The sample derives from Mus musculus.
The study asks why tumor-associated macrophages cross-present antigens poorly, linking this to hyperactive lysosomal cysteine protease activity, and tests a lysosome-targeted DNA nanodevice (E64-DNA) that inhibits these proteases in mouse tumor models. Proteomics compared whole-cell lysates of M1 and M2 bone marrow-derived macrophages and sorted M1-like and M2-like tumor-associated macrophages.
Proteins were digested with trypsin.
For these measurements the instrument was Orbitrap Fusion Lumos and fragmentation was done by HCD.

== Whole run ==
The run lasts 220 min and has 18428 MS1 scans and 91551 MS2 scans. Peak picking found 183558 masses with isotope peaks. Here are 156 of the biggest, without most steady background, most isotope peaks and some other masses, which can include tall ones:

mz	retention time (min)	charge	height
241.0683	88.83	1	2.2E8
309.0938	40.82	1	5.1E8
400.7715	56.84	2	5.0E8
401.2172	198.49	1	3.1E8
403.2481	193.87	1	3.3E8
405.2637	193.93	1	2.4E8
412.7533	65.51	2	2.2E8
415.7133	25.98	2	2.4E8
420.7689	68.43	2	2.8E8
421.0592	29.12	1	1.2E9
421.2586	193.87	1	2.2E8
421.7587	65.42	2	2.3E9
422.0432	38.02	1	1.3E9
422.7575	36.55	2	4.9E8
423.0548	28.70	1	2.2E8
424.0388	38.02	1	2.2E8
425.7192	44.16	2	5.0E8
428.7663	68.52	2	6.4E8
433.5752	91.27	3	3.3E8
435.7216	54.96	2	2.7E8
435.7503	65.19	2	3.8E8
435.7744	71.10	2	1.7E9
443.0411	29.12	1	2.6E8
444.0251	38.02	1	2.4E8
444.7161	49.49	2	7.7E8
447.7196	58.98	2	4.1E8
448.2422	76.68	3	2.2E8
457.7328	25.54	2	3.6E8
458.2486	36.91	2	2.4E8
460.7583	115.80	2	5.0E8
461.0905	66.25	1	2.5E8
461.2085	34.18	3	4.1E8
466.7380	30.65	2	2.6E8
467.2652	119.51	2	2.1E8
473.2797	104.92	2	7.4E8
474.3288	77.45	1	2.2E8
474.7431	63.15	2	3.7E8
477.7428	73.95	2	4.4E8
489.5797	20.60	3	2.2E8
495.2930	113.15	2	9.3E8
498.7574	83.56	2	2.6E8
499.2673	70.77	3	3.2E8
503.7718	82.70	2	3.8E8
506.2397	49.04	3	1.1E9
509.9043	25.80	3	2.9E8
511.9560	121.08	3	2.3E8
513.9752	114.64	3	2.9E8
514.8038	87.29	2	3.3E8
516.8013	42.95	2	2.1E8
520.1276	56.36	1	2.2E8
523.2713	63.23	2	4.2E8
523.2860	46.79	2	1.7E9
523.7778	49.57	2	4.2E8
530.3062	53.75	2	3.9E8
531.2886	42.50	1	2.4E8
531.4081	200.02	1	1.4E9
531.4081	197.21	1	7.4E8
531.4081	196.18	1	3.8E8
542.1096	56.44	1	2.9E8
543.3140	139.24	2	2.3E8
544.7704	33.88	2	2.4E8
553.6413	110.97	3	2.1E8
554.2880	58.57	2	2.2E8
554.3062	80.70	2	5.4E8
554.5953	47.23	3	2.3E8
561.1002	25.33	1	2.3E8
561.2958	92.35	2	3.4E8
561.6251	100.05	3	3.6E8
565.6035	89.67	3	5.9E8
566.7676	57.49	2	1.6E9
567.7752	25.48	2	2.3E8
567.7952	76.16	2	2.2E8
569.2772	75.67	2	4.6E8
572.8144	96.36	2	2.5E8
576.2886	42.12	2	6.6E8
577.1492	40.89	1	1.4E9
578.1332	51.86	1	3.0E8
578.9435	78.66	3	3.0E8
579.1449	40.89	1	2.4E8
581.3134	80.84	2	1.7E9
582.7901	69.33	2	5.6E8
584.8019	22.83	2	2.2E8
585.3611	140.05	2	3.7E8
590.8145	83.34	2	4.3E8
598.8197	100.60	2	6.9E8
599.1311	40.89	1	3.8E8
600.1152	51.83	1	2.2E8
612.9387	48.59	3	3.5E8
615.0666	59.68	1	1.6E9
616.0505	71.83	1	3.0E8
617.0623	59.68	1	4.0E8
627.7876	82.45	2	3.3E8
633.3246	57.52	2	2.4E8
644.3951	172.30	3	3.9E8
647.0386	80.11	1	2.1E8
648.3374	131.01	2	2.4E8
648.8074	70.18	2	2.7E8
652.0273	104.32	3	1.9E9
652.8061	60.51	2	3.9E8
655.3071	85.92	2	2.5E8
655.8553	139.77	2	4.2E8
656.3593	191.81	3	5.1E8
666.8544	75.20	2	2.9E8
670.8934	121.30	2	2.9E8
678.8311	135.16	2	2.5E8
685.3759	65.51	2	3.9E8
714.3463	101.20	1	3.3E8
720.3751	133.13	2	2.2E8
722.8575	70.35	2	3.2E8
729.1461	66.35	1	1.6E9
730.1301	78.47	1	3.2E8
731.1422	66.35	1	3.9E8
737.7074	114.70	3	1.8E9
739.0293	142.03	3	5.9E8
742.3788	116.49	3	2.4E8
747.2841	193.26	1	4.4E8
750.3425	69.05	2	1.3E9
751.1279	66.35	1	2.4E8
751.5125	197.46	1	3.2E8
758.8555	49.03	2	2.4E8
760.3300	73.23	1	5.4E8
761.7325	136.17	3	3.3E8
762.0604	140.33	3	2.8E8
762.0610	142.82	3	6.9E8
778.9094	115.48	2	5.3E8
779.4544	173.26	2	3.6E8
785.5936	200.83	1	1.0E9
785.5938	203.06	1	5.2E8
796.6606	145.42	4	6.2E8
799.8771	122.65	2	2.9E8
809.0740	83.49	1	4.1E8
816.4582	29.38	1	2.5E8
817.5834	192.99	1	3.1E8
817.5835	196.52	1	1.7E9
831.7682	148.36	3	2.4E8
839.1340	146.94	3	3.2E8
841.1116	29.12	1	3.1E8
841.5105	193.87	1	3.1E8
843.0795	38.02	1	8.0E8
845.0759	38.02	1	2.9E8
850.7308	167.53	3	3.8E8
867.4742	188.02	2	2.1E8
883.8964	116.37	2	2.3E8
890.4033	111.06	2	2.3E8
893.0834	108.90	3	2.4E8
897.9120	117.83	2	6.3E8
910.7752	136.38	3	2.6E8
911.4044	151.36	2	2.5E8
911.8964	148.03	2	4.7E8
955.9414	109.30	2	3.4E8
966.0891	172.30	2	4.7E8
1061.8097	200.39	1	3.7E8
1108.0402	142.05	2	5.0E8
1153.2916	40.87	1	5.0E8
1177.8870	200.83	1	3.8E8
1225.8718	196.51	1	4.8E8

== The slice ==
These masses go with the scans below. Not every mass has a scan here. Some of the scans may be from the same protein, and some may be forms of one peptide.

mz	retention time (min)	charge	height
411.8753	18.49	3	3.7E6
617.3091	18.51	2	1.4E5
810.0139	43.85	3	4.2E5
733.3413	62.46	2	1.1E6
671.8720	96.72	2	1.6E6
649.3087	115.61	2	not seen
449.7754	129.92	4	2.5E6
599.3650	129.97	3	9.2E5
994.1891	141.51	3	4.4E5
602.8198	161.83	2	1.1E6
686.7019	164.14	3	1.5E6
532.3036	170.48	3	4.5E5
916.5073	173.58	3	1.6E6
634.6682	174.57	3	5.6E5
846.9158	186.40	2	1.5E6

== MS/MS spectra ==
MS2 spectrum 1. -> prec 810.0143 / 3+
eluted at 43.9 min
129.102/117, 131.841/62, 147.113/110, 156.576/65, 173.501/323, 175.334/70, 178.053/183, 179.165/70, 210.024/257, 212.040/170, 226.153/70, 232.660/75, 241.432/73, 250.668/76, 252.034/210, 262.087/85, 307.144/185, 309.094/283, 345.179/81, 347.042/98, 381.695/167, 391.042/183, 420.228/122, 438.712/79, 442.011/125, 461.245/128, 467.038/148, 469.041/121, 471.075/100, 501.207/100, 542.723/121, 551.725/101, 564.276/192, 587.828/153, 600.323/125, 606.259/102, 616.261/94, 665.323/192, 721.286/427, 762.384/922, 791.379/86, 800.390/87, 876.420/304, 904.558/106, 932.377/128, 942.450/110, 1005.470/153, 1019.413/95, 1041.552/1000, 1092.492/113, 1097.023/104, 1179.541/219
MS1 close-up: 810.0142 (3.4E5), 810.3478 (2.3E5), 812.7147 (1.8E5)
Proposed sequence: DKTC[Carbamidomethyl]TDPNSTESSENPTGSLC[Carbamidomethyl]K
Probability: 0.99
From: Formin-binding protein 4 (Fnbp4, Q6ZQ03)
Assigned peaks: y1-18 = 129.102; y1 = 147.113; int TC[Carbamidomethyl] = 262.087; y2 = 307.144; b3 = 345.179; y7(2+) = 381.695; y3 = 420.228; y8(2+) = 438.712; b9-18(2+) = 501.207; b10-18(2+) = 551.725; y5 = 564.276; b5 = 606.259; int PNSTES = 616.261; y6 = 665.323; b6 = 721.286; y7 = 762.384; y8 = 876.420; b8 = 932.377; y9 = 1005.470; b9 = 1019.413; y10 = 1092.492; y11 = 1179.541

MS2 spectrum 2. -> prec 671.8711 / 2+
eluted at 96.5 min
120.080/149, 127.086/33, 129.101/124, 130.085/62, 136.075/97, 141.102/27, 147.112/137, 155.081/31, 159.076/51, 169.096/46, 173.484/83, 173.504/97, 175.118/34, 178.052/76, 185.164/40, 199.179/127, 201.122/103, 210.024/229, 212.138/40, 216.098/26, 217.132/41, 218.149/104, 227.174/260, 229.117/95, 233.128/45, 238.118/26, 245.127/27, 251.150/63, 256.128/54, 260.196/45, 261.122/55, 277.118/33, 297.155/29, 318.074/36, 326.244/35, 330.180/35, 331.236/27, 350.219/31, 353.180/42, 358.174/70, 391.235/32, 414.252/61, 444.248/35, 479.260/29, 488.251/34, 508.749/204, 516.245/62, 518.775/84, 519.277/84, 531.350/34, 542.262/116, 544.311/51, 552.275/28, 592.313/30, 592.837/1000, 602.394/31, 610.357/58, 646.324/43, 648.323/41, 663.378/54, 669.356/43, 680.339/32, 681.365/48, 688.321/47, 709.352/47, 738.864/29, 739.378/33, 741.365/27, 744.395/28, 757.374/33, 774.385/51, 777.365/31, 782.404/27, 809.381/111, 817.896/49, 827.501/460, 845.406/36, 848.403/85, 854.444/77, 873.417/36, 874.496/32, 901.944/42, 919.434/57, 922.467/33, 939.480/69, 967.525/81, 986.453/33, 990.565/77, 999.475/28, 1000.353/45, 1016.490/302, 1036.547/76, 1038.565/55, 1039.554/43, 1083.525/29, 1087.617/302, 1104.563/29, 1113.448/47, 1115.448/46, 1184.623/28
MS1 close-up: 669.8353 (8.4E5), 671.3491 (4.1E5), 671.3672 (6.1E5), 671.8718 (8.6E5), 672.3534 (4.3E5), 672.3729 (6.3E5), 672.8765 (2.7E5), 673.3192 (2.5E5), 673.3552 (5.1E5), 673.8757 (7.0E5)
Proposed sequence: TGPPYPQASLLAK
Probability: 0.99
From: Arf-GAP with Rho-GAP domain, ANK repeat and PH domain-containing protein 1 (Arap1, Q4LDD4)
Assigned peaks: y1-18 = 129.101; y1-17 = 130.085; imm(Y) = 136.075; y1 = 147.112; b2 = 159.076; y2-17 = 201.122; y2 = 218.149; b3-18 = 238.118; b3 = 256.128; int PQA = 297.155; y3 = 331.236; b4 = 353.180; int PPY = 358.174; y8(2+) = 414.252; a5 = 488.251; b5 = 516.245; y5 = 531.350; y10(2+) = 544.311; y11(2+) = 592.837; y6 = 602.394; int PQASLL = 610.357; b7 = 741.365; y8 = 827.501; y9 = 990.565; y10 = 1087.617
Further peaks fit a co-eluting peptide: LLVPAAEGEDSLK, 2+, precursor 671.37. Ions: b2 = 227.174; y2 = 260.196; b3 = 326.244; y6 = 648.323; y7 = 777.365; y8 = 848.403; y9 = 919.434; y10 = 1016.490

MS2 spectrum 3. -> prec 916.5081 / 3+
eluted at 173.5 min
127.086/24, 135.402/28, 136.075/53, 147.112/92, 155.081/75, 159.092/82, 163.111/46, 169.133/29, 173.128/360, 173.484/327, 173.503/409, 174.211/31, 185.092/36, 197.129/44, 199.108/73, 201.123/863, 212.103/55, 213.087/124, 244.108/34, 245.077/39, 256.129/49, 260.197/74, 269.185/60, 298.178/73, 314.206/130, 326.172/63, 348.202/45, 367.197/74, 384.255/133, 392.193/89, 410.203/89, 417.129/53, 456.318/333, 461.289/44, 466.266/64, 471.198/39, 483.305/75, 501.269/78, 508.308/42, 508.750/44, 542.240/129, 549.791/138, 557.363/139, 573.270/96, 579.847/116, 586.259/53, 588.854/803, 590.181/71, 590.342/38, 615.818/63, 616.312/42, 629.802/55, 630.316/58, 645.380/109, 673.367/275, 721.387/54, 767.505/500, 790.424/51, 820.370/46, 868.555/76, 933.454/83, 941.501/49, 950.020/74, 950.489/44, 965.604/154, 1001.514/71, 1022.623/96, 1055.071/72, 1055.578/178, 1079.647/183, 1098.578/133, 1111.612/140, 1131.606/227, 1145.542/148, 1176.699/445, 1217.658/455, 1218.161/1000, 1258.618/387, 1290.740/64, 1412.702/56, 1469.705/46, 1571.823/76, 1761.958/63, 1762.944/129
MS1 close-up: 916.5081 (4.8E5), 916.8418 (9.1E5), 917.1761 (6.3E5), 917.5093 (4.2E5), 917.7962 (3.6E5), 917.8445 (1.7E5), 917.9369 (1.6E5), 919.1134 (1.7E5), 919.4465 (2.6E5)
Proposed sequence: SLIPDLPLHPMDELPGGPTPITPVIK
Probability: 0.99
From: Arf-GAP with Rho-GAP domain, ANK repeat and PH domain-containing protein 1 (Arap1, Q4LDD4)
Assigned peaks: int PG-28 = 127.086; y1 = 147.112; int PG = 155.081; int PV-28 = 169.133; a2 = 173.128; int PD-28 = 185.092; int PV = 197.129; int PT = 199.108; b2 = 201.123; int PGG = 212.103; int PD = 213.087; int DE = 245.077; int GPT = 256.129; y2 = 260.197; int TPV = 298.178; b3 = 314.206; int IPD = 326.172; int PLH = 348.202; y7(2+) = 384.255; int PGGPT = 410.203; y4 = 456.318; int LPLH = 461.289; y9(2+) = 483.305; y5 = 557.363; y12-18(2+) = 579.847; int PMDEL = 586.259; y12(2+) = 588.854; int PDLPLH = 673.367; y7 = 767.505; y8 = 868.555; y18-17(2+) = 941.501; y9 = 965.604; y10 = 1022.623; y20(2+) = 1055.071; y20(2+) 13C = 1055.578; y11 = 1079.647; y21(2+) = 1111.612; y12 = 1176.699; y23(2+) = 1217.658; y23(2+) 13C = 1218.161; b14 = 1571.823; y17 = 1761.958

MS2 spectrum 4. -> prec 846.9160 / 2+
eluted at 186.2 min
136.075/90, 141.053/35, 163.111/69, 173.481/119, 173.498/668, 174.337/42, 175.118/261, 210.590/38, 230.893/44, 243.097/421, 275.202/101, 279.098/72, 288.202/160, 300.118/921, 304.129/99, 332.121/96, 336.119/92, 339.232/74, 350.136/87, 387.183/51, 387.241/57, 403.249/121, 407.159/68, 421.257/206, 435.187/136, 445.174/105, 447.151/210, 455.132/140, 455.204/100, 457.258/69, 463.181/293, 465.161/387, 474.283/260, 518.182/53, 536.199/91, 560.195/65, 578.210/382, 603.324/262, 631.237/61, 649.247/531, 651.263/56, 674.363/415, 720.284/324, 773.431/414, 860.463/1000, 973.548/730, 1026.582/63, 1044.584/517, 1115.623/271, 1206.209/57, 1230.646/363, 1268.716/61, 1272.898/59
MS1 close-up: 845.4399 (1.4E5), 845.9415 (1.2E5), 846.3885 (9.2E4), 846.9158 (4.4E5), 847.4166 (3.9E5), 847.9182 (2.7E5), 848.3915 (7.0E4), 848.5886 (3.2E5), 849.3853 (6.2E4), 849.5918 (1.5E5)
Proposed sequence: [Acetyl]-AEGYDAALSVAEWLR
Probability: 0.99
From: Arf-GAP with Rho-GAP domain, ANK repeat and PH domain-containing protein 1 (Arap1, Q4LDD4)
Assigned peaks: imm(Y) = 136.075; y1 = 175.118; b2 = 243.097; int YD = 279.098; y2 = 288.202; b3 = 300.118; int EGY-18 = 332.121; int GYD = 336.119; int EGY = 350.136; int GYDA = 407.159; a4 = 435.187; b4-18 = 445.174; y3-17 = 457.258; b4 = 463.181; int EGYD = 465.161; y3 = 474.283; b5-18 = 560.195; b5 = 578.210; y4 = 603.324; b6-18 = 631.237; b6 = 649.247; y5 = 674.363; b7 = 720.284; y6 = 773.431; y7 = 860.463; y8 = 973.548; y9-18 = 1026.582; y9 = 1044.584; y10 = 1115.623; y11 = 1230.646

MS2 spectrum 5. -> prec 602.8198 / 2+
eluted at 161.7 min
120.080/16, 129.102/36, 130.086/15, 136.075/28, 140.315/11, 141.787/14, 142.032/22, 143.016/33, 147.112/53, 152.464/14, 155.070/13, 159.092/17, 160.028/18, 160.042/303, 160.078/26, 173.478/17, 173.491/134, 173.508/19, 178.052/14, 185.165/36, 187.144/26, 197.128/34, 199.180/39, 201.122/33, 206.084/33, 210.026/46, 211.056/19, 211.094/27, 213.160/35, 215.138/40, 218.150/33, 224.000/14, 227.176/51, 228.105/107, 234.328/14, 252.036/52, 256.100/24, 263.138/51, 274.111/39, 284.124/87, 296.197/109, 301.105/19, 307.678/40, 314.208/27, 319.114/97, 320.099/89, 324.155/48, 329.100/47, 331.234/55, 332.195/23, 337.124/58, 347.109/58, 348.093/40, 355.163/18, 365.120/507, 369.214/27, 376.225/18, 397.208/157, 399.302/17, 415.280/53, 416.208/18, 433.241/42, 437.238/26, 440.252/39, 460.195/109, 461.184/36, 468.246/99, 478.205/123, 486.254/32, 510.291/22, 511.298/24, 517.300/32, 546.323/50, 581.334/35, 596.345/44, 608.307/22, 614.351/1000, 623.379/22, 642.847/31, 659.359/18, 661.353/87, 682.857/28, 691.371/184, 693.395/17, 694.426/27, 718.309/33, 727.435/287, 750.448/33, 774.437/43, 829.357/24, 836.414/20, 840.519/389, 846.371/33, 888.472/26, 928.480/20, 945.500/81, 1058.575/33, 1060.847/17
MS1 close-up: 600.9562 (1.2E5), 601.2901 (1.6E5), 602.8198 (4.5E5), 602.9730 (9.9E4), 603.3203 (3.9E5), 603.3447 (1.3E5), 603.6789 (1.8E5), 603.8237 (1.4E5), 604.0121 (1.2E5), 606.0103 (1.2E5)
Proposed sequence: AGLPTRPDSYK
Probability: 0.90
From: WD repeat-containing protein 90 (Wdr90, Q6ZPG2)
Assigned peaks: y1-18 = 129.102; y1-17 = 130.086; imm(Y) = 136.075; y1 = 147.112; y3 = 397.208; b5 = 440.252; b6 = 596.345; b7 = 693.395; y9-18 = 1058.575
Further peaks fit a co-eluting peptide: LTVLPPELGNLDLTGQK, 3+, precursor 603.34. Ions: b2 = 215.138; b3 = 314.208; y3 = 332.195; y4 = 433.241; y5 = 546.323; y6 = 661.353; y7 = 774.437; y8 = 888.472; y9 = 945.500

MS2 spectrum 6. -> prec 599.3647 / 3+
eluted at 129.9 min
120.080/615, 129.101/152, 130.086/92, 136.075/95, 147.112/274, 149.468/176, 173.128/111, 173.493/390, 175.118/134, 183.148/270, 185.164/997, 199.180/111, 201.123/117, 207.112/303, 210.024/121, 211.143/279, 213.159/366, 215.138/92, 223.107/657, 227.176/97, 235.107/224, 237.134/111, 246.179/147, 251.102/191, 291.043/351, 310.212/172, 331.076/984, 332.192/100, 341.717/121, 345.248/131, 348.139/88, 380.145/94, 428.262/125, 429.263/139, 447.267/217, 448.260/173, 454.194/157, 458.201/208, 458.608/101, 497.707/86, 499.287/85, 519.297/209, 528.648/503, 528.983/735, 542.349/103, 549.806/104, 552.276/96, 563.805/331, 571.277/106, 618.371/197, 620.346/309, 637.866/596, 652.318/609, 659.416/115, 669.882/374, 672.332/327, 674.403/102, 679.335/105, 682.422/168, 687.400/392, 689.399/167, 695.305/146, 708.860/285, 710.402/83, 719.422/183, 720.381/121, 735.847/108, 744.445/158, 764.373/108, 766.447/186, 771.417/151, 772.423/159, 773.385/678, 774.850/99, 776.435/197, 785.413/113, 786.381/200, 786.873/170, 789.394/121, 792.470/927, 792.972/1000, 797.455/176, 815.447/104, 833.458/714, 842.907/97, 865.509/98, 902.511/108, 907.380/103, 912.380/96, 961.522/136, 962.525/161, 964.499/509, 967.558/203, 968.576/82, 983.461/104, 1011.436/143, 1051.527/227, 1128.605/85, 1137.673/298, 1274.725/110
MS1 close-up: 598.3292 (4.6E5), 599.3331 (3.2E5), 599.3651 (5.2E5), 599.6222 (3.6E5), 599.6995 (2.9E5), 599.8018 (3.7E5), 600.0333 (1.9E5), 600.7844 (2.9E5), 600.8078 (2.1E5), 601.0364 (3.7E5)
Proposed sequence: VLPIVHGLGIDSHLVVK
Probability: 0.99
From: Arf-GAP with Rho-GAP domain, ANK repeat and PH domain-containing protein 1 (Arap1, Q4LDD4)
Assigned peaks: y1-18 = 129.101; y1-17 = 130.086; y1 = 147.112; y3(2+) = 173.128; a2 = 185.164; b2 = 213.159; y2 = 246.179; b3 = 310.212; y6(2+) = 341.717; y3 = 345.248; y8-17(2+) = 447.267; y15(3+) = 528.648; y15(3+) 13C = 528.983; y12(2+) = 637.866; b6 = 659.416; b13(2+) = 669.882; y6 = 682.422; y13(2+) = 687.400; y15(2+) = 792.470; y15(2+) 13C = 792.972; y7 = 797.455; y9 = 967.558; y11 = 1137.673; y12 = 1274.725

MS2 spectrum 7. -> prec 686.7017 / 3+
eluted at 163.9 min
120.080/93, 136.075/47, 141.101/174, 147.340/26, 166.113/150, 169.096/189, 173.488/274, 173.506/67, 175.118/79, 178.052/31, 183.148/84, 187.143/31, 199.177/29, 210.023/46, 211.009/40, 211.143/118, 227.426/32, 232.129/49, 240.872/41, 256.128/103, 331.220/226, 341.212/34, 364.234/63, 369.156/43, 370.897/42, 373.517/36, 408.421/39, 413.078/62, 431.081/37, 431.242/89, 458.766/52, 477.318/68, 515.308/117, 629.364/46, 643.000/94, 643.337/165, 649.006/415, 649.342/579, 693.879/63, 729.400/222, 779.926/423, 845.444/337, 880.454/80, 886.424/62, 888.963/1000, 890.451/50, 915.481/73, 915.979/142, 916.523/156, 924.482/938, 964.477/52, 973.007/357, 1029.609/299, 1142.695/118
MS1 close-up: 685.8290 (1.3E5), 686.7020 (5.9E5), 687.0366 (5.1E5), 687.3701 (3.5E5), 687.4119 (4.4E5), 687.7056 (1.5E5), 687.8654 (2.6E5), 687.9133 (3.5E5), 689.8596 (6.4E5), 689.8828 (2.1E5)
Proposed sequence: IPASMTAEELTLEILDRR
Probability: 0.99
From: Arf-GAP with Rho-GAP domain, ANK repeat and PH domain-containing protein 1 (Arap1, Q4LDD4)
Assigned peaks: int PA-28 = 141.101; y2(2+) = 166.113; int PA = 169.096; y1 = 175.118; a2 = 183.148; b2 = 211.143; int PAS = 256.128; y2 = 331.220; y10(2+) = 629.364; y17(3+) = 649.006; y17(3+) 13C = 649.342; y11(2+) = 693.879; y12(2+) = 729.400; y13(2+) = 779.926; y14(2+) = 845.444; y15-17(2+) = 880.454; y15(2+) = 888.963; y16-18(2+) = 915.481; y16-17(2+) = 915.979; y16(2+) = 924.482; y17(2+) = 973.007

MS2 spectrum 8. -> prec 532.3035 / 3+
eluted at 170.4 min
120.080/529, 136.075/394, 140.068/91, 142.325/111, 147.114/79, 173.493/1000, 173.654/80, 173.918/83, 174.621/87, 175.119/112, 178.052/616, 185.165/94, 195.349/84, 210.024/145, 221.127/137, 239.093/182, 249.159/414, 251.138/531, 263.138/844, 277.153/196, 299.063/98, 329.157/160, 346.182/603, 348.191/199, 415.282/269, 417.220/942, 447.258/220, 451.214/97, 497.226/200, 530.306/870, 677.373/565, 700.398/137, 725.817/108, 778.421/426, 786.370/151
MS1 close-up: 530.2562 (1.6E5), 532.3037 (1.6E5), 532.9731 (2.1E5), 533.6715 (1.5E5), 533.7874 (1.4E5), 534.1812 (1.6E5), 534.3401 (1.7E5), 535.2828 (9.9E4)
Proposed sequence: YLAVLGTVTFLAGNR
Probability: 0.99
From: Dolichyl-diphosphooligosaccharide--protein glycosyltransferase subunit 2 (Rpn2, Q9DBG6)
Assigned peaks: imm(F) = 120.080; imm(Y) = 136.075; y1 = 175.119; a2 = 249.159; b2 = 277.153; y3-17 = 329.157; y3 = 346.182; b3 = 348.191; y4 = 417.220; b4 = 447.258; y5 = 530.306; y6 = 677.373; b7-18 = 700.398; y7 = 778.421

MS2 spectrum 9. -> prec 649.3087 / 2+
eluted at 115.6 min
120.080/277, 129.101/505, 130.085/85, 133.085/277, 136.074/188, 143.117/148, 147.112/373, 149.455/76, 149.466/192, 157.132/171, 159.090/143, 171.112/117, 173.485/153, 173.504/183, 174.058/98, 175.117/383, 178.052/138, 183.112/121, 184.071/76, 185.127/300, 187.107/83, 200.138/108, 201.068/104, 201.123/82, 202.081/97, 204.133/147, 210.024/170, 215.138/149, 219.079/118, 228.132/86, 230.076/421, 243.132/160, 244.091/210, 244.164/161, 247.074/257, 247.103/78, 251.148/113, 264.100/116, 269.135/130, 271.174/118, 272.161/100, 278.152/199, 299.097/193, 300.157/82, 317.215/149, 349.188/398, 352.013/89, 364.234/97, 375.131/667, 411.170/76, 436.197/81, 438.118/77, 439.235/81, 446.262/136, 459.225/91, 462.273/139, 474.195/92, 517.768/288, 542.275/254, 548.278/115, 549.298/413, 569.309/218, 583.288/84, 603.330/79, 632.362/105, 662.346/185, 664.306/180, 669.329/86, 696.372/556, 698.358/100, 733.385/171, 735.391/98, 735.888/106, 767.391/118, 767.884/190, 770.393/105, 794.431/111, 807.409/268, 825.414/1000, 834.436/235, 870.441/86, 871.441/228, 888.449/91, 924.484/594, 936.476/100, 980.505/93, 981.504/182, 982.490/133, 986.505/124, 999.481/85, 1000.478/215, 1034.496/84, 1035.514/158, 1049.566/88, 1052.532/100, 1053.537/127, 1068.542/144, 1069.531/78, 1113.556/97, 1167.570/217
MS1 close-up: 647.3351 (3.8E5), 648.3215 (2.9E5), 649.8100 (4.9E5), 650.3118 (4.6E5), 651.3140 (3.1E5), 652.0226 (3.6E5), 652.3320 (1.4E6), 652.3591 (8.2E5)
Proposed sequence: NDSFTACIELGK
Probability: 0.99
From: Spectrin beta chain, non-erythrocytic 1 (Sptbn1, Q62261)
Assigned peaks: imm(F) = 120.080; y1-18 = 129.101; y1-17 = 130.085; y1 = 147.112; y2-17 = 187.107; a2 = 202.081; y2 = 204.133; b2 = 230.076; b3-18 = 299.097; y3 = 317.215; y4 = 446.262; y11-18(2+) = 583.288; y6 = 662.346; y7 = 733.385; y8 = 834.436; y9 = 981.504; y10 = 1068.542

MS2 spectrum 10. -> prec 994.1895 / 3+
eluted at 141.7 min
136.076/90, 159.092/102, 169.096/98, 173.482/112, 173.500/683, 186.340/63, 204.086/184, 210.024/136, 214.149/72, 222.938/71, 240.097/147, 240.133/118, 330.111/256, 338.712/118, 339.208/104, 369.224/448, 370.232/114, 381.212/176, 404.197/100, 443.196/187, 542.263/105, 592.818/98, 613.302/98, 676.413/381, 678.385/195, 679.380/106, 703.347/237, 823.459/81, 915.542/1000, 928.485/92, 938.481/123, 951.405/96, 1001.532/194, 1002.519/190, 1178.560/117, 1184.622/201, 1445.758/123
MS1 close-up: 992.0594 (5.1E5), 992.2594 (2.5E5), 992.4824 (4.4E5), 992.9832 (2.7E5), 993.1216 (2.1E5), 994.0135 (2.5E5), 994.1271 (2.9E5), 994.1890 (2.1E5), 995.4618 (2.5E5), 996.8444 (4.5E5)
Proposed sequence: SPPVPVTPPEPPPTAGEDEGLPAAPPIPPR with an M+1 precursor
Probability: 0.60
From: Arf-GAP with Rho-GAP domain, ANK repeat and PH domain-containing protein 1 (Arap1, Q4LDD4), if the peptide is right
Assigned peaks: int PAA = 240.133; y6(2+) = 338.712; y3 = 369.224; b4 = 381.212; y6 = 676.413; b7 = 678.385; y9 = 915.542; b10 = 1001.532

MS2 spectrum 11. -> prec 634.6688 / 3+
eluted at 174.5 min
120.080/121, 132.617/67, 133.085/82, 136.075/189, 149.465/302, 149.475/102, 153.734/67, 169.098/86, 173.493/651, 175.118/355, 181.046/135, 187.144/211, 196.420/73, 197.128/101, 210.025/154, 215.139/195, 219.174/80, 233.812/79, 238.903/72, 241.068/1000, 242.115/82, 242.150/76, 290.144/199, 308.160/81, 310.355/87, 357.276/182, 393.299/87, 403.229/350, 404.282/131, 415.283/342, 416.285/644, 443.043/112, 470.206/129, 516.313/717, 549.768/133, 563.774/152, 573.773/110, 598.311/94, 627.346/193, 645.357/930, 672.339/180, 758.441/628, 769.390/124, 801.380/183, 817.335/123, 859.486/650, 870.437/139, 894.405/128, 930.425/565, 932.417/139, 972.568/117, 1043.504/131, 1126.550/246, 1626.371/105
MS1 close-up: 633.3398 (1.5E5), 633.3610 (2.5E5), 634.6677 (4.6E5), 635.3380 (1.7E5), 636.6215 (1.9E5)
Proposed sequence: IPASMTAEELTLEILDR
Probability: 0.99
From: Arf-GAP with Rho-GAP domain, ANK repeat and PH domain-containing protein 1 (Arap1, Q4LDD4)
Assigned peaks: int PA = 169.098; y1 = 175.118; int LT-28 = 187.144; int LT-18 = 197.128; int LT = 215.139; y2 = 290.144; y3 = 403.229; y4 = 516.313; y5-18 = 627.346; y5 = 645.357; b7 = 672.339; y6 = 758.441; b8 = 801.380; y7 = 859.486; b9 = 930.425; y8 = 972.568; b10 = 1043.504; b11-18 = 1126.550

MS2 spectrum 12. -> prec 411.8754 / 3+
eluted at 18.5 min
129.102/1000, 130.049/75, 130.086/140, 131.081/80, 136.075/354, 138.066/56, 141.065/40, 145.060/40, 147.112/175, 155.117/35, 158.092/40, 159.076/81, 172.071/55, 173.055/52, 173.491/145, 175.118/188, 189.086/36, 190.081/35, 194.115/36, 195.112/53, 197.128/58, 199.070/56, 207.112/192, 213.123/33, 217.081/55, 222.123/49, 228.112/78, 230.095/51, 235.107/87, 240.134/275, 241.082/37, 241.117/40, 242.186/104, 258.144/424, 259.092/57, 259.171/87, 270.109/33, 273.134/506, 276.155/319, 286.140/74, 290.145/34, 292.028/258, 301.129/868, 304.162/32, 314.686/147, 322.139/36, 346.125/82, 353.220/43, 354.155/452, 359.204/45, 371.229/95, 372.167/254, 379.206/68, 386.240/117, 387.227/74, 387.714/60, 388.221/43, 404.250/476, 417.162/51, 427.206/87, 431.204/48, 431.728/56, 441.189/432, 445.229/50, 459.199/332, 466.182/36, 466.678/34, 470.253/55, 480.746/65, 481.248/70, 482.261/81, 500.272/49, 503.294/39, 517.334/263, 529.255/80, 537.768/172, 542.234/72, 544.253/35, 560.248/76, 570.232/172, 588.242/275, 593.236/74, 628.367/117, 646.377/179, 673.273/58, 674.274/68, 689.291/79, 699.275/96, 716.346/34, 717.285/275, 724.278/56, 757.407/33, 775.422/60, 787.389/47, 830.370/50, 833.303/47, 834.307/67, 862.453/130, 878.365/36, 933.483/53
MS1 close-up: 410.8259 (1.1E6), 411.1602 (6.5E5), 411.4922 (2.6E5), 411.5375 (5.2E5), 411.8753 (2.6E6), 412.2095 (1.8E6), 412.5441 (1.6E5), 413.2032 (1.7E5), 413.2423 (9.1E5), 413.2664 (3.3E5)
Proposed sequence: HYASEEIKEK
Probability: 0.99
From: Spectrin beta chain, non-erythrocytic 1 (Sptbn1, Q62261)
Assigned peaks: y1-18 = 129.102; y1-17 = 130.086; int AS-28 = 131.081; imm(Y) = 136.075; int AS-18 = 141.065; y1 = 147.112; int AS = 159.076; int SE-28 = 189.086; y3-17(2+) = 194.115; int SE-18 = 199.070; int YA-28 = 207.112; int SE = 217.081; int YA = 235.107; int EE-18 = 241.082; int IK = 242.186; y2-18 = 258.144; int EE = 259.092; y4(2+) = 259.171; a2 = 273.134; y2 = 276.155; b2 = 301.129; y5-18(2+) = 314.686; int YAS = 322.139; int SEE = 346.125; int EIK-18 = 353.220; b3-18 = 354.155; int EIK = 371.229; b3 = 372.167; y6-18(2+) = 379.206; y3-18 = 386.240; y3-17 = 387.227; y3 = 404.250; int ASEE = 417.162; a4 = 431.204; y7(2+) = 431.728; b4-18 = 441.189; b4 = 459.199; int EEIK = 500.272; y4 = 517.334; b9(2+) = 544.253; a5 = 560.248; b5-18 = 570.232; b5 = 588.242; y5-18 = 628.367; y5 = 646.377; a6 = 689.291; b6-18 = 699.275; b6 = 717.285; y6-18 = 757.407; y6 = 775.422; b7 = 830.370; y7 = 862.453; y8 = 933.483

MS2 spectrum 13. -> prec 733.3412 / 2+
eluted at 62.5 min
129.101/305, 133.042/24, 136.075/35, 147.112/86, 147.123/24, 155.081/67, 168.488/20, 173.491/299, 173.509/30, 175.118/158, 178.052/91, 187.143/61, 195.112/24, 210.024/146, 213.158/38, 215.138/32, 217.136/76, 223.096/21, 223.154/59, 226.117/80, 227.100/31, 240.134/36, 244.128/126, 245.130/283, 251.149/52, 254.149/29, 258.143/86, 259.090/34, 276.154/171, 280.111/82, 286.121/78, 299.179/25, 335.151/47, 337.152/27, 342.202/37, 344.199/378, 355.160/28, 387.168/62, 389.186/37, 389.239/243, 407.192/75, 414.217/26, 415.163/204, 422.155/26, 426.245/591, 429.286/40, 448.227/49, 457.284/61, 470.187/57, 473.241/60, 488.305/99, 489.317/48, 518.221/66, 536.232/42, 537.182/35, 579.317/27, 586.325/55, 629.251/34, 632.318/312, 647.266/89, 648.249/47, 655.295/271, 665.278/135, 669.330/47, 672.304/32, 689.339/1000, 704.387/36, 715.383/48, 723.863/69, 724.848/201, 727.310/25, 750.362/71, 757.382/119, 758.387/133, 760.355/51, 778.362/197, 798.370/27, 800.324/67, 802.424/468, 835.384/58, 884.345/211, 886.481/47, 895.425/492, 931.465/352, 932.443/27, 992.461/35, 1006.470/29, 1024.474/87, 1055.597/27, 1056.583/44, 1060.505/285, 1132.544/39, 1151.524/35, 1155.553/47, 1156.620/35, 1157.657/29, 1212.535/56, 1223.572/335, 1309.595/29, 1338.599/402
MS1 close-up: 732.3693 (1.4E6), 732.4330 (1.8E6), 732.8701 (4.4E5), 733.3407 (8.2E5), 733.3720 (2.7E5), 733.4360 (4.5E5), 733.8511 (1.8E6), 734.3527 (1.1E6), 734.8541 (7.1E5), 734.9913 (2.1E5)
Proposed sequence: GVPGMEPEQDPGPR
Probability: 0.99
From: Biogenesis of lysosome-related organelles complex 1 subunit 3 (Bloc1s3, Q5U5M8)
Assigned peaks: a2 = 129.101; y1 = 175.118; b3 = 254.149; y4 = 426.245; y12(2+) = 655.295; y6 = 669.330; y7 = 798.370; y8 = 895.425; y9-18 = 1006.470; y9 = 1024.474; y11 = 1212.535; y12 = 1309.595
Further peaks fit a co-eluting peptide: KDYEEIGPSIC[Carbamidomethyl]R, 2+, precursor 733.85. Ions: b2 = 244.128; y2 = 335.151; b3 = 407.192; b4 = 536.232; y5 = 632.318; b5 = 665.278; y6 = 689.339; b6 = 778.362; y7 = 802.424; b7 = 835.384; y8 = 931.465; y9 = 1060.505; b10 = 1132.544; y10 = 1223.572; y11 = 1338.599

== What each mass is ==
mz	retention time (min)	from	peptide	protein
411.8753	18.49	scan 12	HYASEEIKEK	Sptbn1
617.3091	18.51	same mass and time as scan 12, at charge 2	HYASEEIKEK	Sptbn1
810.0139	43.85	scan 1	DKTC[Carbamidomethyl]TDPNSTESSENPTGSLC[Carbamidomethyl]K	Fnbp4
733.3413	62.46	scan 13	GVPGMEPEQDPGPR	Bloc1s3
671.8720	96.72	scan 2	TGPPYPQASLLAK	Arap1
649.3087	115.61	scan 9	NDSFTACIELGK	Sptbn1
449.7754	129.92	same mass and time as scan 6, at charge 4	VLPIVHGLGIDSHLVVK	Arap1
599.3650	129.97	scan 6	VLPIVHGLGIDSHLVVK	Arap1
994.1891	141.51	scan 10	SPPVPVTPPEPPPTAGEDEGLPAAPPIPPR with an M+1 precursor (uncertain)	Arap1, if the peptide is right
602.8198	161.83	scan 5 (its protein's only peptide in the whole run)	AGLPTRPDSYK	Wdr90 (rests on one peptide)
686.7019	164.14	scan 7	IPASMTAEELTLEILDRR	Arap1
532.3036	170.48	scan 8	YLAVLGTVTFLAGNR	Rpn2
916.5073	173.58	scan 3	SLIPDLPLHPMDELPGGPTPITPVIK	Arap1
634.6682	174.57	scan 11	IPASMTAEELTLEILDR	Arap1
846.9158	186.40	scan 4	[Acetyl]-AEGYDAALSVAEWLR	Arap1

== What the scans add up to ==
- Scans 2, 3, 4, 6, 7 and 11: 6 peptides of Arf-GAP with Rho-GAP domain, ANK repeat and PH domain-containing protein 1 (Arap1, Q4LDD4). These scans cover residues 2-16, 162-174, 307-332, 1195-1212 and 1243-1259 of its 1452 residues. Scan 10 may belong here too.
- Scans 9 and 12: 2 peptides of Spectrin beta chain, non-erythrocytic 1 (Sptbn1, Q62261). These scans cover residues 1964-1975 and 1982-1991 of its 2363 residues.